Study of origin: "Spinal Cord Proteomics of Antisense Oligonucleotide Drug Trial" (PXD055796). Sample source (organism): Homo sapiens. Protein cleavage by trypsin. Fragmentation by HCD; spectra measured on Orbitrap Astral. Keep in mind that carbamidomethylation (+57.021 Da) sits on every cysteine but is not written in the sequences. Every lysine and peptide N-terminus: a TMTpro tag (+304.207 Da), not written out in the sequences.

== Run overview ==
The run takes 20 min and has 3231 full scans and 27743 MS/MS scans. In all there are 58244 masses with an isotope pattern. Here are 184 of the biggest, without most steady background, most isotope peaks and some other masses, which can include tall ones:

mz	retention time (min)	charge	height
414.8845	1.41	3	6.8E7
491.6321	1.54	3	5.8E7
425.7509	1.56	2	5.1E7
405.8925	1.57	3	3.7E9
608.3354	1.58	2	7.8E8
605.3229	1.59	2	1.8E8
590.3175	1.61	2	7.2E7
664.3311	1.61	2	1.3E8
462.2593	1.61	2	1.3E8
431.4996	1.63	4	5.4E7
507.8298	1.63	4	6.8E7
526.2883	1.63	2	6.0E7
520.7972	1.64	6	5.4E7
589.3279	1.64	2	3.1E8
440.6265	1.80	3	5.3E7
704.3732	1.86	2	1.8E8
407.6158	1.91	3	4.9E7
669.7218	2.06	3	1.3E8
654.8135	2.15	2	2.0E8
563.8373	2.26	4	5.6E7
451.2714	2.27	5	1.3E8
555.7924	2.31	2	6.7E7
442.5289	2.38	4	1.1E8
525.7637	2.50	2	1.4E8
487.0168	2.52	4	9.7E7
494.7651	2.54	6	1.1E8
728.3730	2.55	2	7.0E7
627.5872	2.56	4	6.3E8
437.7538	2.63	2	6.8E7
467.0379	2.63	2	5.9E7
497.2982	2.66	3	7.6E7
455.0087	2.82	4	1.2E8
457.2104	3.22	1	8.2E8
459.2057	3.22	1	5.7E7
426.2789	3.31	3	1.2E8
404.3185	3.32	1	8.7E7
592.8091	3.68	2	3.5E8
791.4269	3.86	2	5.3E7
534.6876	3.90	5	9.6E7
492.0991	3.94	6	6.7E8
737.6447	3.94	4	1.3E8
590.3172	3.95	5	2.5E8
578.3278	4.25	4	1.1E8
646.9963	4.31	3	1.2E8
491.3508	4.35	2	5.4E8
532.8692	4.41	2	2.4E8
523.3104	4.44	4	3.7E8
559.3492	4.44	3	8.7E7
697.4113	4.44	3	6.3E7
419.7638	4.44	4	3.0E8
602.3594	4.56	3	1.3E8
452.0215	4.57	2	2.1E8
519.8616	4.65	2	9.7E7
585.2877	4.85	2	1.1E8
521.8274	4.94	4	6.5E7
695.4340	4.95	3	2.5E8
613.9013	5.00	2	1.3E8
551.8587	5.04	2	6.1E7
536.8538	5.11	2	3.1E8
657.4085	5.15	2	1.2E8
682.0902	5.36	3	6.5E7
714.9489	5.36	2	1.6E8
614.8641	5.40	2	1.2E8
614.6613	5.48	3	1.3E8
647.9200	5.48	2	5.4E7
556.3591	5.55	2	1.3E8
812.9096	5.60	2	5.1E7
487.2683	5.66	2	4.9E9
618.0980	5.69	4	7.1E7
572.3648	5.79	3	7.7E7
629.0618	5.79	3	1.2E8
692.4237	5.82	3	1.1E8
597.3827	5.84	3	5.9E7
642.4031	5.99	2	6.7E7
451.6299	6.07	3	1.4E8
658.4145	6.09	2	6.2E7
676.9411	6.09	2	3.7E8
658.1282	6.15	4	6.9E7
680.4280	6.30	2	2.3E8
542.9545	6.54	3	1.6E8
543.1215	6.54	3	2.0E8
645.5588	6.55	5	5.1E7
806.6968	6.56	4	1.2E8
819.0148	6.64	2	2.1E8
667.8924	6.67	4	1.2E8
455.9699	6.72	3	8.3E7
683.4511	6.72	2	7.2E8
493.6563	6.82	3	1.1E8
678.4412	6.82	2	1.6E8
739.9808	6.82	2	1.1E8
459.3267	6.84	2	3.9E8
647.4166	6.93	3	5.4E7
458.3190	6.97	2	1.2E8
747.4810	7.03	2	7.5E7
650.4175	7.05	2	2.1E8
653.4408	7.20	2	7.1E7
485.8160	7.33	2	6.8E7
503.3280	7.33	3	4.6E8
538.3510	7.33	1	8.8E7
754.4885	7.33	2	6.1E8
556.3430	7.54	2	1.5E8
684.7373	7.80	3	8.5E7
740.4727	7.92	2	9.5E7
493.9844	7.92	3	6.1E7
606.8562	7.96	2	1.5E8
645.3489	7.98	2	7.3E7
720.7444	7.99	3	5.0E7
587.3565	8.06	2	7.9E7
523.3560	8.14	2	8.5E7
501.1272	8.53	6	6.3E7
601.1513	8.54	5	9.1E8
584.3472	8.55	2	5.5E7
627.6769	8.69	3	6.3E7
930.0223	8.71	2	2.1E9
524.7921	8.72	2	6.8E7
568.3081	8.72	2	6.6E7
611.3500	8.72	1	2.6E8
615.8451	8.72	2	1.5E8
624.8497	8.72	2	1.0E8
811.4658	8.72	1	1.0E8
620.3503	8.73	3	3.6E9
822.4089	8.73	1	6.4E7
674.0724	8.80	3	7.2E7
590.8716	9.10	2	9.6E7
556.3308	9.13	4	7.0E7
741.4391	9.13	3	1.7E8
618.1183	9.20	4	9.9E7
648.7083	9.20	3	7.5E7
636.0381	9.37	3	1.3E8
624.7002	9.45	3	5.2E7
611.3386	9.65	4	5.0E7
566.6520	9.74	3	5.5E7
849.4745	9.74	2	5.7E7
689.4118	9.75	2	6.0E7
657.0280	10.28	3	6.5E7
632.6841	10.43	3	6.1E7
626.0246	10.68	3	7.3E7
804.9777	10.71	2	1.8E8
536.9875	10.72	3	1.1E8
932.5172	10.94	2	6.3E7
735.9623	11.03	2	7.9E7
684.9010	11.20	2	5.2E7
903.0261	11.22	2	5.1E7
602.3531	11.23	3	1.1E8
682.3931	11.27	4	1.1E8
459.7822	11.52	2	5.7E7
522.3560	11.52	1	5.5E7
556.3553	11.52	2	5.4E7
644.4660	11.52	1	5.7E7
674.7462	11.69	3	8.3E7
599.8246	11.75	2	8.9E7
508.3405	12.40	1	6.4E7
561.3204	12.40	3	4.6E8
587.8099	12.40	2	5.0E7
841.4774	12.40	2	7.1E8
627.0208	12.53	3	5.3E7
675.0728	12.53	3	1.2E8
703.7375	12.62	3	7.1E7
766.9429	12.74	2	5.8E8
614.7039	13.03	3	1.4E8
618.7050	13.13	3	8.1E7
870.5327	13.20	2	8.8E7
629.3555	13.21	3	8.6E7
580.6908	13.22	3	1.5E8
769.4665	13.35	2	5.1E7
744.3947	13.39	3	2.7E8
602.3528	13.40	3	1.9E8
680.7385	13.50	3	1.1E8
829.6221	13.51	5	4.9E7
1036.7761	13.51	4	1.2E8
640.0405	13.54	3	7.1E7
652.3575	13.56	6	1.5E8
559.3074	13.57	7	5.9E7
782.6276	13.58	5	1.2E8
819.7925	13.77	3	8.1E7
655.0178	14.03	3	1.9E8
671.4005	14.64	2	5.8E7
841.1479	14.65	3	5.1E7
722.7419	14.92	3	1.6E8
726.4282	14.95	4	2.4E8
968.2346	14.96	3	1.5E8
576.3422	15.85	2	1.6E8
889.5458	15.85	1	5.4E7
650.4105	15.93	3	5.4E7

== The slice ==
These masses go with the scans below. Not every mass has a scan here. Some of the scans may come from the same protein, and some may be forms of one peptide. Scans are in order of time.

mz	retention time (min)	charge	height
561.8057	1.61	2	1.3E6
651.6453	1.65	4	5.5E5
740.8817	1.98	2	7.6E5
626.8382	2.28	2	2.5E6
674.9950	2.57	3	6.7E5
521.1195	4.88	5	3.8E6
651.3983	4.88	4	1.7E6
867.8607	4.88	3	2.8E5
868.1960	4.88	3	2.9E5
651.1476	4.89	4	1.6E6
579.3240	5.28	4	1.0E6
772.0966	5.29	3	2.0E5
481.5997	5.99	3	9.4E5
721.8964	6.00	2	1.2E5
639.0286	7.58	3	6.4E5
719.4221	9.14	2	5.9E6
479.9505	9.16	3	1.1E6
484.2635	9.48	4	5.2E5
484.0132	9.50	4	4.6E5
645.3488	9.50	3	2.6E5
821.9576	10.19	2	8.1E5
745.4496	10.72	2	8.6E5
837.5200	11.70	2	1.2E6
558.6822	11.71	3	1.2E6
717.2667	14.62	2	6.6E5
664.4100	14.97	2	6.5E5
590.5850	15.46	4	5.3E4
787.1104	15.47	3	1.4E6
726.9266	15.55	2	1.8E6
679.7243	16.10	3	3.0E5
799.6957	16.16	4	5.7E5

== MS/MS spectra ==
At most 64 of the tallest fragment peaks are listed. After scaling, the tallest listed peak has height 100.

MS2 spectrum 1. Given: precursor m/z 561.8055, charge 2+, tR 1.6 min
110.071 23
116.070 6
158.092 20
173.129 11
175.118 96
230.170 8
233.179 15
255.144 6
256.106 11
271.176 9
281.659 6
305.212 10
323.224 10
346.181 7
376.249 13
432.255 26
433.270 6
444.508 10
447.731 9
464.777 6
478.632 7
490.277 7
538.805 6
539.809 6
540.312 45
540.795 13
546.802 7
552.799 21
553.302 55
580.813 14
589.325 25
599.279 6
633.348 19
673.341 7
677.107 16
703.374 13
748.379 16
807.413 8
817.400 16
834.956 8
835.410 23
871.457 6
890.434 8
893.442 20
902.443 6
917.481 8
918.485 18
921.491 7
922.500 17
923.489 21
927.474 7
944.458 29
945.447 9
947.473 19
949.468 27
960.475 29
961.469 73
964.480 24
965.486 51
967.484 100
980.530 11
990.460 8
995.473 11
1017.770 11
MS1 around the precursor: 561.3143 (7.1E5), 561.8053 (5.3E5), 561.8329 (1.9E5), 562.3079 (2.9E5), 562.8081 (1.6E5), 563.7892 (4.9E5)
Assigned peaks: 158.092 (y1-NH3); 175.118 (y1); 271.176 (y2-NH3); 305.212 (intact tag); 376.249 (b1); 432.255 (y4); 433.270 (b2); 552.799 (precursor-H2O^2); 673.341 (b4-H2O); 748.379 (b5); 807.413 (a6); 817.400 (b6-H2O); 835.410 (b6)
Possible identities: {"AGEEGSIR": 0.99}
Source protein: Cell adhesion molecule 1 (CADM1, Q9BY67)

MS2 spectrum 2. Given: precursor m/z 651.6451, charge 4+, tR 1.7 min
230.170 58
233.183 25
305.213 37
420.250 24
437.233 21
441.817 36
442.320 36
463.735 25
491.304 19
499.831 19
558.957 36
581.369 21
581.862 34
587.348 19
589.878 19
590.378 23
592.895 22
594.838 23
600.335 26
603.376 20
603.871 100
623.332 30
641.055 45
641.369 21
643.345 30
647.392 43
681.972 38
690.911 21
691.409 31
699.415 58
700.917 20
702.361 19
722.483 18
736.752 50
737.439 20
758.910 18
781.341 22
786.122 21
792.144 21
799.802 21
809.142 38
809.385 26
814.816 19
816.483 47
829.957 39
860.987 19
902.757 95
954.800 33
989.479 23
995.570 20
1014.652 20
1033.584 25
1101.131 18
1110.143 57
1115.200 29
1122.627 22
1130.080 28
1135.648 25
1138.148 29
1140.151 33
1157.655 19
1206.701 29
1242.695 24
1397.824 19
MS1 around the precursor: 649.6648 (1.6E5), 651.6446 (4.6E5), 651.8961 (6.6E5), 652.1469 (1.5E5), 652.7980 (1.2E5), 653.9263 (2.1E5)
Assigned peaks: 305.213 (intact tag); 442.320 (y2^2); 499.831 (y3^2); 603.871 (b5^2); 647.392 (precursor-NH3^4); 690.911 (y7-NH3^2); 691.409 (y7-NH3^2 M+1); 699.415 (y7^2); 700.917 (b7-NH3^2); 860.987 (b10^2); 1397.824 (y7)
Possible identities: {"KVNQQPNTSDKK": 0.90}
Source protein: Ubiquitin carboxyl-terminal hydrolase 14 (USP14, P54578)

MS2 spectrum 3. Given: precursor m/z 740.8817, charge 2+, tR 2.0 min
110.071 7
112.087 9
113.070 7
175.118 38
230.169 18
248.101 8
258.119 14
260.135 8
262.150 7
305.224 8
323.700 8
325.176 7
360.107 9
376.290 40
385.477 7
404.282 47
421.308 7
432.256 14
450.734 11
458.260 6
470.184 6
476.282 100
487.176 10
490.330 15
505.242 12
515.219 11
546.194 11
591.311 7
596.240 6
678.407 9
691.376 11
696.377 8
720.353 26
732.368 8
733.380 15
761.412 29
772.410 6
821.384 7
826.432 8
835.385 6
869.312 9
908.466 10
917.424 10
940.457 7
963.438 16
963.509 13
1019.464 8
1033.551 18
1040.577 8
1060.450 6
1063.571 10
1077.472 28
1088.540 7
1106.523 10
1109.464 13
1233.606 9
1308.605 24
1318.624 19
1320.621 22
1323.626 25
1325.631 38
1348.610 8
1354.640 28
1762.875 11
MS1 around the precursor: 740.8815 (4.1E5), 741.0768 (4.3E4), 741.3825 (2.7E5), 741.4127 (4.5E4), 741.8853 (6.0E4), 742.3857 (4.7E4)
Assigned peaks: 112.087 (Imm-R-NH3); 175.118 (y1); 262.150 (y2); 376.290 (a1); 404.282 (b1); 476.282 (y4); 490.330 (a2); 591.311 (y5); 720.353 (y6); 732.368 (precursor-NH3^2); 761.412 (b5); 835.385 (y7); 963.438 (y9); 1060.450 (y10-NH3); 1077.472 (y10); 1106.523 (b8)
Possible identities: {"VNGADEDTISR": 0.99}
Source protein: Mitogen-activated protein kinase kinase kinase 5 (MAP3K5, Q99683)

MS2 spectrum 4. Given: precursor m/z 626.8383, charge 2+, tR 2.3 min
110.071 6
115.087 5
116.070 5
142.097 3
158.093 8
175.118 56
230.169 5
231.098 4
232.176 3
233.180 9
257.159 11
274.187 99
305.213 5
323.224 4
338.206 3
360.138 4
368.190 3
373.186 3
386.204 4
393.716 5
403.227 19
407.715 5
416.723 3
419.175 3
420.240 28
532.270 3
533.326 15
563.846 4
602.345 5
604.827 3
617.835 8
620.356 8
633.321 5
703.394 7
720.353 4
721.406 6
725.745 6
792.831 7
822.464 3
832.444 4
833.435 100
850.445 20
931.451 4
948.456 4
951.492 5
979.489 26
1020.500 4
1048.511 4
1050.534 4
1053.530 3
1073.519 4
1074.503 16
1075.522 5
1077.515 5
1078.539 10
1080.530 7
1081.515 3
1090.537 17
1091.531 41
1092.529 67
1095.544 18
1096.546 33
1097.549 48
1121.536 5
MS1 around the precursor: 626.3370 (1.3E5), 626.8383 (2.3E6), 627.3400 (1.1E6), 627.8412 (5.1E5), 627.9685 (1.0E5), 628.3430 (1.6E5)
Assigned peaks: 158.093 (y1-NH3); 175.118 (y1); 231.098 (internal TE); 257.159 (y2-NH3); 274.187 (y2); 305.213 (intact tag); 360.138 (internal TEE); 386.204 (y3-NH3); 403.227 (y3); 420.240 (b1); 532.270 (y4); 533.326 (b2); 602.345 (b3-H2O); 617.835 (precursor-H2O^2); 620.356 (b3); 633.321 (y5); 703.394 (b4-H2O); 720.353 (y6); 721.406 (b4); 832.444 (b5-H2O); 833.435 (y7); 850.445 (b5); 951.492 (a6); 979.489 (b6)
Possible identities: {"DLSTEEVR": 0.99}
Source protein: Microtubule-associated protein 1A (MAP1A, P78559)

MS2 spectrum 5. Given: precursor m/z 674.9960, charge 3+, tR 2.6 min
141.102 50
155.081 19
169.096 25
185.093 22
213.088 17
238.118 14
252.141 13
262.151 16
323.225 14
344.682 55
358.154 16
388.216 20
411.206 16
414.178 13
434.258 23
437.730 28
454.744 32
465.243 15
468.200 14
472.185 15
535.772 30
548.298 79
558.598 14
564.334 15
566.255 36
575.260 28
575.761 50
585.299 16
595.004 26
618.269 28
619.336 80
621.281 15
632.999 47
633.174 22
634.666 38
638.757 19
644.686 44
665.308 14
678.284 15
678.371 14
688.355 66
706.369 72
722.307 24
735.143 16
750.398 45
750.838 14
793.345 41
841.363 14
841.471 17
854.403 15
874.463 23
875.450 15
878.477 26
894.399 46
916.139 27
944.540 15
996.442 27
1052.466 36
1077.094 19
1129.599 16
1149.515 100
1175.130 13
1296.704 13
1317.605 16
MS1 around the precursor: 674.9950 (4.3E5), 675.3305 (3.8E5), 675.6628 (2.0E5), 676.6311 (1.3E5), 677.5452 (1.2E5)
Assigned peaks: 262.151 (y2); 434.258 (b1); 548.298 (b2); 566.255 (y11-H2O^2); 575.260 (y11^2); 619.336 (b3); 678.371 (a4); 688.355 (b4-H2O); 706.369 (b4); 722.307 (y6); 793.345 (y7); 874.463 (b6); 894.399 (y8); 1052.466 (y10); 1149.515 (y11); 1317.605 (y13)
Possible identities: {"ENASPAPGTTAEEAMSR": 0.99}
Source protein: Large proline-rich protein BAG6 (BAG6, P46379)

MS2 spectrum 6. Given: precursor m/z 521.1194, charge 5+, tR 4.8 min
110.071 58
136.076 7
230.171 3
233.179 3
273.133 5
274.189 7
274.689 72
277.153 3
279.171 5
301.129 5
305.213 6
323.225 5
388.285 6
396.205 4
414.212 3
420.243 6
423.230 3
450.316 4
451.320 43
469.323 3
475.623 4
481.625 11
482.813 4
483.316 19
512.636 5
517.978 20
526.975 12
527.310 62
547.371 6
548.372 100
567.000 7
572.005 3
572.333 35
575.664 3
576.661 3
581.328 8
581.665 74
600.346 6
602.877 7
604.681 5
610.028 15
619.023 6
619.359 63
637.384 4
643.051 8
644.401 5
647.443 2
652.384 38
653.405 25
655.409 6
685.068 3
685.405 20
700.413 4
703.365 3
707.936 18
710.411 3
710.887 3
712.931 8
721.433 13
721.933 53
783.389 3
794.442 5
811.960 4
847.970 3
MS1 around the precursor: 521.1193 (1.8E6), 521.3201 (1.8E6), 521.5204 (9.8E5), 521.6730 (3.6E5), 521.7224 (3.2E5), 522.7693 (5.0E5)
Assigned peaks: 110.071 (Imm-H); 136.076 (Imm-Y); 273.133 (internal HY-CO); 274.689 (y2^2); 277.153 (internal YL); 301.129 (internal HY); 305.213 (intact tag); 414.212 (internal HYL); 420.243 (b1); 451.320 (y1); 481.625 (b8^3); 483.316 (b3^2); 527.310 (b9^3); 548.372 (y2); 581.665 (b10^3); 602.877 (b6^2); 619.359 (b11^3); 644.401 (b7-H2O^2); 647.443 (y3); 652.384 (b12^3); 653.405 (b7^2); 685.405 (b13^3); 712.931 (b8-H2O^2); 721.933 (b8^2)
Possible identities: {"DIKPAATHHYLVVPK": 0.99}
Source protein: Adenosine 5'-monophosphoramidase HINT3 (HINT3, Q9NQE9)

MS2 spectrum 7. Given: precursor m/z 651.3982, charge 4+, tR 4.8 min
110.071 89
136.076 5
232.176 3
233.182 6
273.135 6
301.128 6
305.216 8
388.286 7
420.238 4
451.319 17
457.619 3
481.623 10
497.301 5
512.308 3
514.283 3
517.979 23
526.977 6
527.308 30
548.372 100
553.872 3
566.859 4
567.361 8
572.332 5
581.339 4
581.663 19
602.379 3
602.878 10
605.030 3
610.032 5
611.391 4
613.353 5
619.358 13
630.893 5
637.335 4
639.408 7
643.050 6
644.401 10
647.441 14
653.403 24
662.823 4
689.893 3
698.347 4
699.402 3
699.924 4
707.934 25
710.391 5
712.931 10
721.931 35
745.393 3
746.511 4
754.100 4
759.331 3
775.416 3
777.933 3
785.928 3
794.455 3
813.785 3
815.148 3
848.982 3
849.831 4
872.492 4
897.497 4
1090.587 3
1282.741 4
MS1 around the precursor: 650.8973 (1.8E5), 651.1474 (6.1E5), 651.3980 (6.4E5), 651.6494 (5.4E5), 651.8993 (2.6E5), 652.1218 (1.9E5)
Assigned peaks: 110.071 (Imm-H); 136.076 (Imm-Y); 273.135 (internal HY-CO); 301.128 (internal HY); 305.216 (intact tag); 420.238 (b1); 451.319 (y1); 481.623 (b8^3); 527.308 (b9^3); 548.372 (y2); 567.361 (b5^2); 581.663 (b10^3); 602.878 (b6^2); 619.358 (b11^3); 644.401 (b7-H2O^2); 647.441 (y3); 653.403 (b7^2); 699.402 (y9^2); 712.931 (b8-H2O^2); 721.931 (b8^2); 746.511 (y4)
Possible identities: {"DIKPAATHHYLVVPK as its M+1 isotope": 0.99}
Source protein: Adenosine 5'-monophosphoramidase HINT3 (HINT3, Q9NQE9)

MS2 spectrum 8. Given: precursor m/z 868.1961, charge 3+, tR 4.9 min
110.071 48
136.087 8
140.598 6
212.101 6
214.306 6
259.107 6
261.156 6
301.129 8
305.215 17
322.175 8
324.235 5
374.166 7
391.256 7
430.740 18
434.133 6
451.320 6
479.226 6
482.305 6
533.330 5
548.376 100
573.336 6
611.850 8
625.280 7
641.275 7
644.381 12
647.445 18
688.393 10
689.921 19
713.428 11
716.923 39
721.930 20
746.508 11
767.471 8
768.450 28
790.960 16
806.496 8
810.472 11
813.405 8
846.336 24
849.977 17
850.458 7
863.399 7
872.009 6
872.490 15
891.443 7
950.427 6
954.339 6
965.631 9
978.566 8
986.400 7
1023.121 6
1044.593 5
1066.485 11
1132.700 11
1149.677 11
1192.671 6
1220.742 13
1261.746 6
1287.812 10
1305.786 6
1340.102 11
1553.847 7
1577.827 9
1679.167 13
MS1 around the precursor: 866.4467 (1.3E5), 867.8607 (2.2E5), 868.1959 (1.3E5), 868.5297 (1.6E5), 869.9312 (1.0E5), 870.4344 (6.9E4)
Assigned peaks: 110.071 (Imm-H); 305.215 (intact tag); 451.320 (y1); 533.330 (b2); 548.376 (y2); 647.445 (y3); 713.428 (b8-NH3^2); 721.930 (b8^2); 746.508 (y4); 810.472 (y12-NH3^2); 872.009 (b10^2); 965.631 (b3); 1287.812 (b7-H2O); 1305.786 (b7)
Possible identities: {"DIKPAATHHYLVVPK as its M+1 isotope": 0.99}
Source protein: Adenosine 5'-monophosphoramidase HINT3 (HINT3, Q9NQE9)

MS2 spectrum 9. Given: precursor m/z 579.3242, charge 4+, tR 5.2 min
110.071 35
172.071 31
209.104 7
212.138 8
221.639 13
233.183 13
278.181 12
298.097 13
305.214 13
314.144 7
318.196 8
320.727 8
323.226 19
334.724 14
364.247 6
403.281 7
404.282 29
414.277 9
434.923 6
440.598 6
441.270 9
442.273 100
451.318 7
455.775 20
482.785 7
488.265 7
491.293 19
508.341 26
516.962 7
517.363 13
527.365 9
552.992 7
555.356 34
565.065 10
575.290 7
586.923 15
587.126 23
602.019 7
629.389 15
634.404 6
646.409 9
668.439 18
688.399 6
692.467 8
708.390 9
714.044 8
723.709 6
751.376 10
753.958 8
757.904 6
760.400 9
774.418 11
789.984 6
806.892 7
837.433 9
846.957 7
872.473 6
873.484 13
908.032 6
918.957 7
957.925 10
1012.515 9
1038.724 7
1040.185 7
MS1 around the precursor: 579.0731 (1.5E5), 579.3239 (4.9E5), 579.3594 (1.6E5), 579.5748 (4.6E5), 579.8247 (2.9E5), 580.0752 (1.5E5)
Assigned peaks: 110.071 (Imm-H); 209.104 (internal AH); 221.639 (b1^2); 278.181 (b2^2); 298.097 (internal HC); 305.214 (intact tag); 314.144 (internal QNA); 334.724 (b3^2); 414.277 (a1); 434.923 (b9^3); 442.273 (b1); 451.318 (y1); 455.775 (b5^2); 482.785 (b6-NH3^2); 488.265 (b10^3); 491.293 (b6^2); 508.341 (y2); 527.365 (a2); 555.356 (b2); 575.290 (y7^2); 668.439 (b3); 692.467 (y4); 751.376 (y11-NH3^2); 1012.515 (y6)
Possible identities: {"HIIQNALAHCCLAGK": 0.99}
Source protein: Calmodulin-regulated spectrin-associated protein 2 (CAMSAP2, Q08AD1)

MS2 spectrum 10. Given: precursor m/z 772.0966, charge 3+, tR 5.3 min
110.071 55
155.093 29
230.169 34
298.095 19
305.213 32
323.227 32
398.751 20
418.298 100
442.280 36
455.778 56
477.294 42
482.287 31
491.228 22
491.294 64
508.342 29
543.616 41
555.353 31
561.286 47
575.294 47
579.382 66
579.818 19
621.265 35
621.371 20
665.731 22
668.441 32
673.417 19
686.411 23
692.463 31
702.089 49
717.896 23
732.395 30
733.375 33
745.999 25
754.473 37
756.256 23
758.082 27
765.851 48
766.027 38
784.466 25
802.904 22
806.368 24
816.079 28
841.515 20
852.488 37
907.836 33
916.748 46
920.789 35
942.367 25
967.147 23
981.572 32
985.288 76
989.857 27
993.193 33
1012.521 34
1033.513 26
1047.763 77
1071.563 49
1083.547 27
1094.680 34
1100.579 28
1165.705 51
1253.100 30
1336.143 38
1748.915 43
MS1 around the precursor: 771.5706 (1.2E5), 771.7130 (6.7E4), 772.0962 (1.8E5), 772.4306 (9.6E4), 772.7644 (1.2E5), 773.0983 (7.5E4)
Same neutral mass as scan 9, at another charge and at about the same time. Recurring here: that scan's b2, b3, b5^2, b6^2, y2, y4, y6 and y7^2.
Assigned peaks: 110.071 (Imm-H); 305.213 (intact tag); 398.751 (b4^2); 442.280 (b1); 455.778 (b5^2); 482.287 (b6-H2O^2); 491.294 (b6^2); 508.342 (y2); 555.353 (b2); 575.294 (y7^2); 579.382 (y3); 668.441 (b3); 692.463 (y4); 802.904 (b11-H2O^2); 852.488 (y5); 981.572 (b6); 1012.521 (y6); 1094.680 (b7); 1165.705 (b8)
Possible identities: {"HIIQNALAHCCLAGK": 0.99}
Source protein: Calmodulin-regulated spectrin-associated protein 2 (CAMSAP2, Q08AD1)

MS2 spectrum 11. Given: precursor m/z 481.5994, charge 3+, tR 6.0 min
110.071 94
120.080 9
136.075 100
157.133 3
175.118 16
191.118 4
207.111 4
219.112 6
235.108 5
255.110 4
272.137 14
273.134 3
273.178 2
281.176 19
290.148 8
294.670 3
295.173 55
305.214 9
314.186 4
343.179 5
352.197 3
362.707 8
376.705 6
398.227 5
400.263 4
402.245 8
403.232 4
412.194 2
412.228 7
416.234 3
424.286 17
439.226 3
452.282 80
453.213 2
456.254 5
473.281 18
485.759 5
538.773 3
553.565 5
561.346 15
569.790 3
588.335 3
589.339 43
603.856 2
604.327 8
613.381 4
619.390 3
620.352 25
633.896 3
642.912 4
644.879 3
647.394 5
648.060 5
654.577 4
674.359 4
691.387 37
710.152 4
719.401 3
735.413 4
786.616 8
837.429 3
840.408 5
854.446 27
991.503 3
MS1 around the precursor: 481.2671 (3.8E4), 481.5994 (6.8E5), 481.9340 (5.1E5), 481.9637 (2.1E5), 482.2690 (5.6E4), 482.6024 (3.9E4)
Assigned peaks: 110.071 (Imm-H); 120.080 (Imm-F); 136.075 (Imm-Y); 175.118 (y1); 191.118 (internal AF-CO); 207.111 (internal YA-CO); 219.112 (internal AF); 235.108 (internal YA); 272.137 (y2-NH3); 290.148 (internal AFA); 295.173 (b2^2); 305.214 (intact tag); 376.705 (b3^2); 402.245 (y3); 403.232 (internal AFAL); 412.228 (b4^2); 424.286 (a1); 452.282 (b1); 453.213 (internal YAFA); 456.254 (y4-NH3); 473.281 (y4); 485.759 (b5^2); 561.346 (a2); 589.339 (b2); 620.352 (y5); 674.359 (y6-NH3); 691.387 (y6); 837.429 (y7-NH3); 854.446 (y7); 991.503 (y8)
Possible identities: {"FHYAFALNR": 0.99}
Source protein: Mitogen-activated protein kinase kinase kinase 5 (MAP3K5, Q99683) (or a close relative)

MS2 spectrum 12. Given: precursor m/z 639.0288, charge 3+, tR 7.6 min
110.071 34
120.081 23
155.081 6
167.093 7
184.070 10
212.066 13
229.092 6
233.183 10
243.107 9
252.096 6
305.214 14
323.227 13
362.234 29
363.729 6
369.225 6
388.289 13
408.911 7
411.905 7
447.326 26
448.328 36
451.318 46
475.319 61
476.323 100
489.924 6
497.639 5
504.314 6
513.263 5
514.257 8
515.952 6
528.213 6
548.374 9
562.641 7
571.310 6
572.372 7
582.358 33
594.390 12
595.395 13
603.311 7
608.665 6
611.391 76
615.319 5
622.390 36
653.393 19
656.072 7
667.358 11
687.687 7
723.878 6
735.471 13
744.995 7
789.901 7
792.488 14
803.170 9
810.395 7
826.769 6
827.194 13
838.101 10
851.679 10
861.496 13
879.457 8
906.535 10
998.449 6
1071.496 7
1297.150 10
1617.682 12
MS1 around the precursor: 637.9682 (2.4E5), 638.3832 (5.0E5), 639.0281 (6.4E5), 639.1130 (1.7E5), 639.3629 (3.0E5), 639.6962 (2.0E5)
Assigned peaks: 120.081 (Imm-F); 305.214 (intact tag); 362.234 (b1); 447.326 (a2); 451.318 (y1); 475.319 (b2); 582.358 (y2); 594.390 (a3); 622.390 (b3); 653.393 (y3); 735.471 (b4); 792.488 (b5); 906.535 (b6)
Possible identities: {"GIFLGNNNQAMK": 0.99}
Source protein: Dedicator of cytokinesis protein 4 (DOCK4, Q8N1I0)

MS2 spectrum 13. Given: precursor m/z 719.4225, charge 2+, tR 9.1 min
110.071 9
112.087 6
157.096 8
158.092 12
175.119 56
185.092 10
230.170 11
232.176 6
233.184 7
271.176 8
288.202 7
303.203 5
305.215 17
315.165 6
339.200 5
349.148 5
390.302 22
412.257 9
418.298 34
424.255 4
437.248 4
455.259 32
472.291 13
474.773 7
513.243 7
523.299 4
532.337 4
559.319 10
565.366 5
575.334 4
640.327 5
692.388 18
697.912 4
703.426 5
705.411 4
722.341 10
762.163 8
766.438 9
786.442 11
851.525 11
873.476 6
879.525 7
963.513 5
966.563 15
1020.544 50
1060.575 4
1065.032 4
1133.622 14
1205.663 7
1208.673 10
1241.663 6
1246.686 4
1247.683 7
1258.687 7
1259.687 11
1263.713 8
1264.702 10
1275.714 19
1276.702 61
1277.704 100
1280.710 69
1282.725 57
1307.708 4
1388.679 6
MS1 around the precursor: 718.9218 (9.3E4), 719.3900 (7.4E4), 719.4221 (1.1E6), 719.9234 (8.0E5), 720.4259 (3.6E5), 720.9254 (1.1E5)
Assigned peaks: 112.087 (Imm-R-NH3); 158.092 (y1-NH3); 175.119 (y1); 271.176 (y2-NH3); 288.202 (y2); 305.215 (intact tag); 315.165 (internal SGGL); 349.148 (internal FSGG); 390.302 (a1); 418.298 (b1); 437.248 (y9^2); 455.259 (y4-NH3); 472.291 (y4); 559.319 (y5); 565.366 (b2); 766.438 (b5); 786.442 (y8); 851.525 (a6); 873.476 (y9); 879.525 (b6); 966.563 (b7); 1020.544 (y10); 1263.713 (b10)
Possible identities: {"IFSGGLSPSLR": 0.99}
Source protein: TBC1 domain family member 17 (TBC1D17, Q9HA65)

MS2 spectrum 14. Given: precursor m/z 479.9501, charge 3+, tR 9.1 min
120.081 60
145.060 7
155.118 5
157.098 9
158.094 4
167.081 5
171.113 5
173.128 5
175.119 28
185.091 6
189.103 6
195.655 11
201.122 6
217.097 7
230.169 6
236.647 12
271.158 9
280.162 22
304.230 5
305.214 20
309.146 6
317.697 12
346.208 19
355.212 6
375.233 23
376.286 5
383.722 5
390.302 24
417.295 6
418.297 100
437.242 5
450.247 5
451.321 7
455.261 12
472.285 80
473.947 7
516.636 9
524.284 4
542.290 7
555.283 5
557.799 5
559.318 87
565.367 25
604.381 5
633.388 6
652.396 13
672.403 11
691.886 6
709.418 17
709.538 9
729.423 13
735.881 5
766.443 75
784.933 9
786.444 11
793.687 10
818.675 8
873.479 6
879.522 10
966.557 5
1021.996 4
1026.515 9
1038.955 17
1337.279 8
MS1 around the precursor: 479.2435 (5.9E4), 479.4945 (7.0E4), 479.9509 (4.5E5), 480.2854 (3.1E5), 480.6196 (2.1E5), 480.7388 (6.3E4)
The same neutral mass as scan 13, in a different charge state and at about the same time. The peaks in common include that scan's b6, b7, y1, y4, y5, y8, y9 and y9^2.
Assigned peaks: 120.081 (Imm-F); 145.060 (internal SG); 157.098 (internal SP-CO); 158.094 (y1-NH3); 167.081 (internal SP-H2O); 171.113 (internal GL); 173.128 (internal LS-CO); 175.119 (y1); 185.091 (internal SP); 201.122 (internal LS); 236.647 (y4^2); 271.158 (y5-H2O^2); 280.162 (y5^2); 305.214 (intact tag); 375.233 (y3); 390.302 (a1); 418.297 (b1); 437.242 (y9^2); 455.261 (y4-NH3); 472.285 (y4); 473.947 (precursor-H2O^3); 542.290 (y5-NH3); 559.318 (y5); 565.367 (b2); 652.396 (b3); 672.403 (y6); 709.418 (b4); 729.423 (y7); 766.443 (b5); 786.444 (y8); 873.479 (y9); 879.522 (b6); 966.557 (b7)
Possible identities: {"IFSGGLSPSLR": 0.99}
Source protein: TBC1 domain family member 17 (TBC1D17, Q9HA65)

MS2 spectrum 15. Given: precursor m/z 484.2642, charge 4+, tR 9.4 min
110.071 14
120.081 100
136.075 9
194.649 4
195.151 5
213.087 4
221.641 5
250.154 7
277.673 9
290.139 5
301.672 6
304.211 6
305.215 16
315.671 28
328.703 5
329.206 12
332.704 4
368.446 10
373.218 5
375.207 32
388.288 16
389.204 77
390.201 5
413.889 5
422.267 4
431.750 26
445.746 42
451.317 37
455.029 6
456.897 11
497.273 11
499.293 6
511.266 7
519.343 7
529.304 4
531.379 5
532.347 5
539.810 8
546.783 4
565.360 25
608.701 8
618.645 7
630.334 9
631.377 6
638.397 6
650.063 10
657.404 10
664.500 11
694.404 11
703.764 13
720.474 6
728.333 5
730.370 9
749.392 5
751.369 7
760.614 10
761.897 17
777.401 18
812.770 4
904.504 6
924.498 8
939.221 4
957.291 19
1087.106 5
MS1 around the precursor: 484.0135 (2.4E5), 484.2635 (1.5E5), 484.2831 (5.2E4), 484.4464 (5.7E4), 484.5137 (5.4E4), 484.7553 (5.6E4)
Assigned peaks: 110.071 (Imm-H); 120.081 (Imm-F); 221.641 (b1^2); 250.154 (b2^2); 305.215 (intact tag); 315.671 (b3^2); 389.204 (b4^2); 445.746 (b5^2); 451.317 (y1); 499.293 (b2); 511.266 (b6^2); 546.783 (b7^2); 565.360 (y2); 630.334 (b3); 694.404 (y3); 777.401 (b4)
Possible identities: {"HGMFLMAFENK as its M+1 isotope": 0.99}
Source protein: Guanine nucleotide-binding protein subunit alpha-12 (GNA12, Q03113)

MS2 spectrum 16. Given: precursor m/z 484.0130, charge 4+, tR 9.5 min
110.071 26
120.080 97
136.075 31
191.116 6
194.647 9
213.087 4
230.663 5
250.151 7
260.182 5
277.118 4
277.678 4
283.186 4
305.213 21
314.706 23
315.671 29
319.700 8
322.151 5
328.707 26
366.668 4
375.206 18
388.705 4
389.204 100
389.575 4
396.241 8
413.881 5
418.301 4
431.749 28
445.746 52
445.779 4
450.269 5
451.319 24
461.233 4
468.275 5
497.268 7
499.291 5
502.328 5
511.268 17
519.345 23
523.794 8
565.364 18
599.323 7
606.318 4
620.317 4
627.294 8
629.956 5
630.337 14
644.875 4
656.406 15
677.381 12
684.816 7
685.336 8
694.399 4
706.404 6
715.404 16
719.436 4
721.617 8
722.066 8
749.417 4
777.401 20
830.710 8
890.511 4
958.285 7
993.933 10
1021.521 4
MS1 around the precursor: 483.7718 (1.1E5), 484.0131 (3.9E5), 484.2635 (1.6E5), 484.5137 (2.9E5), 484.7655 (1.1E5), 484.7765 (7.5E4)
Assigned peaks: 110.071 (Imm-H); 120.080 (Imm-F); 250.151 (b2^2); 277.118 (internal FE); 283.186 (y2^2); 305.213 (intact tag); 315.671 (b3^2); 389.204 (b4^2); 445.746 (b5^2); 451.319 (y1); 499.291 (b2); 511.268 (b6^2); 565.364 (y2); 620.317 (b8^2); 630.337 (b3); 677.381 (y3-NH3); 694.399 (y3); 777.401 (b4); 1021.521 (b6)
Possible identities: {"HGMFLMAFENK": 0.99}
Source protein: Guanine nucleotide-binding protein subunit alpha-12 (GNA12, Q03113)

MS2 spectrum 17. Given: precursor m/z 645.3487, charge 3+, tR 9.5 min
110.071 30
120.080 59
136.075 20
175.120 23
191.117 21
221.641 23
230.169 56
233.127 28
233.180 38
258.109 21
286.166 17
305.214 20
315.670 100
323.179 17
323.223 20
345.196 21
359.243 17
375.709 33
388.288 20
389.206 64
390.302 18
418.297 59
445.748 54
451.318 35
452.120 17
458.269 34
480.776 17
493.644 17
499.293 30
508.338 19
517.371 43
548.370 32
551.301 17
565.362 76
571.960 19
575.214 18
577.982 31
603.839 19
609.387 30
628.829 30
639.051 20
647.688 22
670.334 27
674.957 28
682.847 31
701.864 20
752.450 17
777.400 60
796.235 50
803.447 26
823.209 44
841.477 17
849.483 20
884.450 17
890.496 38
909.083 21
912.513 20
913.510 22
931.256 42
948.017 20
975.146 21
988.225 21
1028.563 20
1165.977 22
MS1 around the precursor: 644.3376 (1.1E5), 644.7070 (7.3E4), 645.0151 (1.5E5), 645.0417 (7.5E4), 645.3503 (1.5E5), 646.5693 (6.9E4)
Assigned peaks: 110.071 (Imm-H); 120.080 (Imm-F); 221.641 (b1^2); 305.214 (intact tag); 315.670 (b3^2); 389.206 (b4^2); 445.748 (b5^2); 451.318 (y1); 499.293 (b2); 565.362 (y2); 777.400 (b4); 841.477 (y4); 890.496 (b5); 912.513 (y5); 913.510 (y5 M+1)
Possible identities: {"HGMFLMAFENK as its M+1 isotope": 0.99}
Source protein: Guanine nucleotide-binding protein subunit alpha-12 (GNA12, Q03113)

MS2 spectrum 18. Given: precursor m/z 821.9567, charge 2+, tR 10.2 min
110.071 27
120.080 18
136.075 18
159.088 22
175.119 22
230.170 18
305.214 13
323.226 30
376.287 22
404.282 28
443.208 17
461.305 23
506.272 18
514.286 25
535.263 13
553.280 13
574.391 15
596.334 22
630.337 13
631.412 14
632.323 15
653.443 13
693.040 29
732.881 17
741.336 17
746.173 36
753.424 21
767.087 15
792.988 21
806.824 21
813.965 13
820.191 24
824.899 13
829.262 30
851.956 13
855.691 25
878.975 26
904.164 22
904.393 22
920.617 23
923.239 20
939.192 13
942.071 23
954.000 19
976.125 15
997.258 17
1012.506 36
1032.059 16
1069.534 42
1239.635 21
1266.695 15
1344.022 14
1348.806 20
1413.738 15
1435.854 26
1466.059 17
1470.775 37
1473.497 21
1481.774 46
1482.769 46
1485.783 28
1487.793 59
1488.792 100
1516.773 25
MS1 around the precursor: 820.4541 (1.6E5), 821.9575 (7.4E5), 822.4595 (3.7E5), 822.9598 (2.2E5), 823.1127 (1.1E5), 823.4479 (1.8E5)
Assigned peaks: 175.119 (y1); 305.214 (intact tag); 376.287 (a1); 404.282 (b1); 443.208 (y4-NH3); 461.305 (b2); 535.263 (y11^2); 574.391 (b3); 630.337 (y6); 631.412 (b4); 1012.506 (y10); 1069.534 (y11); 1239.635 (y13)
Possible identities: {"VGLGPGPMGLMGPR": 0.75}
Source protein: Collagen alpha-2(I) chain (COL1A2, P08123), if the peptide is right

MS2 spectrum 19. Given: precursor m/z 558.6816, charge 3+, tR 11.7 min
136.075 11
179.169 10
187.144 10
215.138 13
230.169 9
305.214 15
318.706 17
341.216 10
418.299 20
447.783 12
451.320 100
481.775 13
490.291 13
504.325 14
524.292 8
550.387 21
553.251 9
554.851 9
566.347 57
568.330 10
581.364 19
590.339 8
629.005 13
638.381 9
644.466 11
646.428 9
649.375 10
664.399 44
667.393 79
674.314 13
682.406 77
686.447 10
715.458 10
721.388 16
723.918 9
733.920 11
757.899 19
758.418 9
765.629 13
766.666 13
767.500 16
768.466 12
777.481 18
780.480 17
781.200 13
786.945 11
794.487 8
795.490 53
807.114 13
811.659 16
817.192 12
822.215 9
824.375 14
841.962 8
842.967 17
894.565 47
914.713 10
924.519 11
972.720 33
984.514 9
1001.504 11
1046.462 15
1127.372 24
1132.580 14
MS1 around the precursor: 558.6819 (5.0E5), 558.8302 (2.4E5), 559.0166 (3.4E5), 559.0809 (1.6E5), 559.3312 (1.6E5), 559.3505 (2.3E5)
Assigned peaks: 136.075 (Imm-Y); 187.144 (internal TL-CO); 215.138 (internal TL); 305.214 (intact tag); 418.299 (b1); 451.320 (y1); 566.347 (y2); 581.364 (b2); 649.375 (y3-H2O); 664.399 (b3-H2O); 667.393 (y3); 682.406 (b3); 767.500 (a4); 777.481 (b4-H2O); 780.480 (y4); 795.490 (b4); 894.565 (b5)
Possible identities: {"LYTLVITDK": 0.99}
Source protein: Large ribosomal subunit protein eL38 (RPL38, P63173)

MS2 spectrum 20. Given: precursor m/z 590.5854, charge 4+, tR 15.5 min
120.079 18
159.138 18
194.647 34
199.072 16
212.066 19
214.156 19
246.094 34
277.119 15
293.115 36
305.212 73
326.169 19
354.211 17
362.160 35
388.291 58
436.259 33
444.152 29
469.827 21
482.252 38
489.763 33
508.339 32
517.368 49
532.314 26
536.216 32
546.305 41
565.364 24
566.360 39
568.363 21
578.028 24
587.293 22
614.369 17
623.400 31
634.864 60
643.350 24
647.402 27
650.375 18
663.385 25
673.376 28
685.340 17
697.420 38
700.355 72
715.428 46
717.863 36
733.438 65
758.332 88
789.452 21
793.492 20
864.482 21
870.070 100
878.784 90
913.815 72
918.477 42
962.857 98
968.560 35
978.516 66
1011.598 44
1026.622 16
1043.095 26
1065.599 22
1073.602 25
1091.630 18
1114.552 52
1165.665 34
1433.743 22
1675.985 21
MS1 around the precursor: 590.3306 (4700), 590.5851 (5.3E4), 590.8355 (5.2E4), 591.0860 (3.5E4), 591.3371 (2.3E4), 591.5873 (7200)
Assigned peaks: 120.079 (Imm-F); 517.368 (b2); 565.364 (y2); 634.864 (y8^2); 715.428 (b4-H2O); 733.438 (b4); 864.482 (b5); 978.516 (b6); 1073.602 (b7-H2O); 1091.630 (b7)
Possible identities: {"LVESMNIFETIVNNK": 0.90}
Source protein: Guanine nucleotide-binding protein subunit alpha-12 (GNA12, Q03113)

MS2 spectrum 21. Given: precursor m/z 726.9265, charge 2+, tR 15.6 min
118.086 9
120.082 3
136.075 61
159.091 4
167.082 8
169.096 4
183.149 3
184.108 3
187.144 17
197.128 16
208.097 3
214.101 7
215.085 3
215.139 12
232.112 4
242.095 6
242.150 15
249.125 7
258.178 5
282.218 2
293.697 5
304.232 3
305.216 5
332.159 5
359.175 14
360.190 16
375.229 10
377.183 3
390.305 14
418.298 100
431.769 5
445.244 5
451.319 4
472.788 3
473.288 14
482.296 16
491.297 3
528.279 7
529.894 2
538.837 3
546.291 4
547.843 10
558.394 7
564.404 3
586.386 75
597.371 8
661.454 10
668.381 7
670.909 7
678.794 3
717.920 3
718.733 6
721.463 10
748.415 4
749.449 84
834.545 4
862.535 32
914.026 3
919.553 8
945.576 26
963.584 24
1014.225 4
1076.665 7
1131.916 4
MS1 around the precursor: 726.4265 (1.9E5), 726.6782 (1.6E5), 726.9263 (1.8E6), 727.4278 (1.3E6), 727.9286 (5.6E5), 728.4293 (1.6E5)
Assigned peaks: 118.086 (y1); 136.075 (Imm-Y); 169.096 (internal PA); 187.144 (internal LT-CO); 197.128 (internal LT-H2O); 215.139 (internal LT); 242.150 (internal IQ); 249.125 (y2); 305.216 (intact tag); 332.159 (internal PAY); 359.175 (y3-H2O); 377.183 (y3); 390.305 (a1); 418.298 (b1); 445.244 (internal PAYL); 546.291 (internal PAYLT); 558.394 (a3); 586.386 (b3); 717.920 (precursor-H2O^2); 749.449 (b4); 862.535 (b5); 945.576 (b6-H2O); 963.584 (b6); 1076.665 (b7)
Possible identities: {"LPAYLTIQMV": 0.99}
Source protein: Ubiquitin carboxyl-terminal hydrolase 14 (USP14, P54578)

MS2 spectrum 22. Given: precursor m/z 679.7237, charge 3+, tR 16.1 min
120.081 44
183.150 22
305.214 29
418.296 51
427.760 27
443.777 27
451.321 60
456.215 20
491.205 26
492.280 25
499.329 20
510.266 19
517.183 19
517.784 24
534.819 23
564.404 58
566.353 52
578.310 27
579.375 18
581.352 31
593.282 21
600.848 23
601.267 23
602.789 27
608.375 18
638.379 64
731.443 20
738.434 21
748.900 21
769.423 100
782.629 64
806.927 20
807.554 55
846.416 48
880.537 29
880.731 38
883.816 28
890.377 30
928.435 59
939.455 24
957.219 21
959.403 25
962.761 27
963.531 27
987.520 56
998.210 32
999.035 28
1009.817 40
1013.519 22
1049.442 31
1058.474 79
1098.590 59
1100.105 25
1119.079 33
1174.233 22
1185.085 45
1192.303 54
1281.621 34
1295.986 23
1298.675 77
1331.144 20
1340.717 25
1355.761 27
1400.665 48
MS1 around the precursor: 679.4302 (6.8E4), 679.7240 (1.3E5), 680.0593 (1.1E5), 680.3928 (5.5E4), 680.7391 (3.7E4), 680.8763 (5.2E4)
Assigned peaks: 120.081 (Imm-F); 305.214 (intact tag); 418.296 (b1); 451.321 (y1); 566.353 (y2); 581.352 (b2); 638.379 (b3); 769.423 (b4); 1098.590 (b7); 1340.717 (b9-H2O)
Possible identities: {"LYGMITDLFIDK": 0.99}
Source protein: BBSome complex member BBS7 (BBS7, Q8IWZ6)

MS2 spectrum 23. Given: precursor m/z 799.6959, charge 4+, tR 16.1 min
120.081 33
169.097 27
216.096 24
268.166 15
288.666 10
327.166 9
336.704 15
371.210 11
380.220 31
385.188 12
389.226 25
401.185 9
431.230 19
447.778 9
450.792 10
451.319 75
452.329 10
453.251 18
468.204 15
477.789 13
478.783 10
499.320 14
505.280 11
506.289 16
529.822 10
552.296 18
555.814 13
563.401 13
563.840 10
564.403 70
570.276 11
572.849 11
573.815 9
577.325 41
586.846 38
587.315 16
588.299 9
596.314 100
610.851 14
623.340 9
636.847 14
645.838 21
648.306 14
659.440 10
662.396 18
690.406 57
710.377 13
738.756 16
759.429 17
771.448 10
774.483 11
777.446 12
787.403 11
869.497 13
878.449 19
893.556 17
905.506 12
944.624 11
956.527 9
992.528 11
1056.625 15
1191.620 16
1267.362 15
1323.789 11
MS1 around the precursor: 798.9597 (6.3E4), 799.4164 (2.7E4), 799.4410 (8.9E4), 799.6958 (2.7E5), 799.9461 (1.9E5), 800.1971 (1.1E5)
Assigned peaks: 120.081 (Imm-F); 216.096 (internal SGA); 268.166 (internal PAV); 431.230 (internal PAVY); 451.319 (y1); 506.289 (b3); 564.403 (y2); 577.325 (b4); 662.396 (y9^2); 690.406 (b5); 759.429 (b6-H2O); 777.446 (b6); 893.556 (y5); 905.506 (b7); 992.528 (b8); 1056.625 (y6); 1191.620 (b10); 1323.789 (y9)
Possible identities: {"GSGALSQSQAVFLSSFPAVYSELLK as its M+1 isotope": 0.99}
Source protein: Dedicator of cytokinesis protein 4 (DOCK4, Q8N1I0)

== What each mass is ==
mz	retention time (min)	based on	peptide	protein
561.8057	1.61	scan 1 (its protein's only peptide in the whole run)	AGEEGSIR	CADM1 (rests on one peptide)
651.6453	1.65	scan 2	KVNQQPNTSDKK	USP14
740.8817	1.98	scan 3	VNGADEDTISR	MAP3K5
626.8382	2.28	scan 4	DLSTEEVR	MAP1A
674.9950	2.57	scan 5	ENASPAPGTTAEEAMSR	BAG6
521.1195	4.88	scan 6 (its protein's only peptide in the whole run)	DIKPAATHHYLVVPK	HINT3 (rests on one peptide)
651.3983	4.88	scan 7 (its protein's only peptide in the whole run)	DIKPAATHHYLVVPK as its M+1 isotope	HINT3 (rests on one peptide)
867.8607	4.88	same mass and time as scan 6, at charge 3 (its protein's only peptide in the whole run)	DIKPAATHHYLVVPK	HINT3 (rests on one peptide)
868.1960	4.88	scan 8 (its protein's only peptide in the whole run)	DIKPAATHHYLVVPK as its M+1 isotope	HINT3 (rests on one peptide)
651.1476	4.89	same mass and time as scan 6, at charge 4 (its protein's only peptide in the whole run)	DIKPAATHHYLVVPK	HINT3 (rests on one peptide)
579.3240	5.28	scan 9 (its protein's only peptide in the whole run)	HIIQNALAHCCLAGK	CAMSAP2 (rests on one peptide)
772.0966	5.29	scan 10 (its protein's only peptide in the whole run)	HIIQNALAHCCLAGK	CAMSAP2 (rests on one peptide)
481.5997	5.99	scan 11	FHYAFALNR	MAP3K5 (or a close relative)
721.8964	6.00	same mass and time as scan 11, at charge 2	FHYAFALNR	MAP3K5 (or a close relative)
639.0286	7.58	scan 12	GIFLGNNNQAMK	DOCK4
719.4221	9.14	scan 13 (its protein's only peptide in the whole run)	IFSGGLSPSLR	TBC1D17 (rests on one peptide)
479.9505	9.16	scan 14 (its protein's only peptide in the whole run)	IFSGGLSPSLR	TBC1D17 (rests on one peptide)
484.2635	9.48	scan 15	HGMFLMAFENK as its M+1 isotope	GNA12
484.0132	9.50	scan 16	HGMFLMAFENK	GNA12
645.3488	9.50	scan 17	HGMFLMAFENK as its M+1 isotope	GNA12
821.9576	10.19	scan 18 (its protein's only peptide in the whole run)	VGLGPGPMGLMGPR (uncertain)	COL1A2, if the peptide is right (rests on one peptide)
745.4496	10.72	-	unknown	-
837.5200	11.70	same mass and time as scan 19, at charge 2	LYTLVITDK	RPL38
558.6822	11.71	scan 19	LYTLVITDK	RPL38
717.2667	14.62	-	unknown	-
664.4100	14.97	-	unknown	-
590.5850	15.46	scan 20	LVESMNIFETIVNNK	GNA12
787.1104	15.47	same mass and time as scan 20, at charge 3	LVESMNIFETIVNNK	GNA12
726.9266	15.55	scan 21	LPAYLTIQMV	USP14
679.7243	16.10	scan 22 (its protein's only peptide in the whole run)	LYGMITDLFIDK	BBS7 (rests on one peptide)
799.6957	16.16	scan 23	GSGALSQSQAVFLSSFPAVYSELLK as its M+1 isotope	DOCK4

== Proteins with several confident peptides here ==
- Scans 2 and 21: 2 peptides of Ubiquitin carboxyl-terminal hydrolase 14 (USP14, P54578). These scans cover residues 320-329 and 381-392 of its 494 residues.
- Scans 3 and 11: 2 peptides of Mitogen-activated protein kinase kinase kinase 5 (MAP3K5, Q99683). These scans cover residues 353-361 and 1319-1329 of its 1374 residues. 1 of the peptides could also come from a close relative.
- Scans 12 and 23: 2 peptides of Dedicator of cytokinesis protein 4 (DOCK4, Q8N1I0). These scans cover residues 550-561 and 752-776 of its 1966 residues.
- Scans 15, 16, 17 and 20: 2 peptides of Guanine nucleotide-binding protein subunit alpha-12 (GNA12, Q03113). These scans cover residues 127-137 and 270-284 of its 381 residues.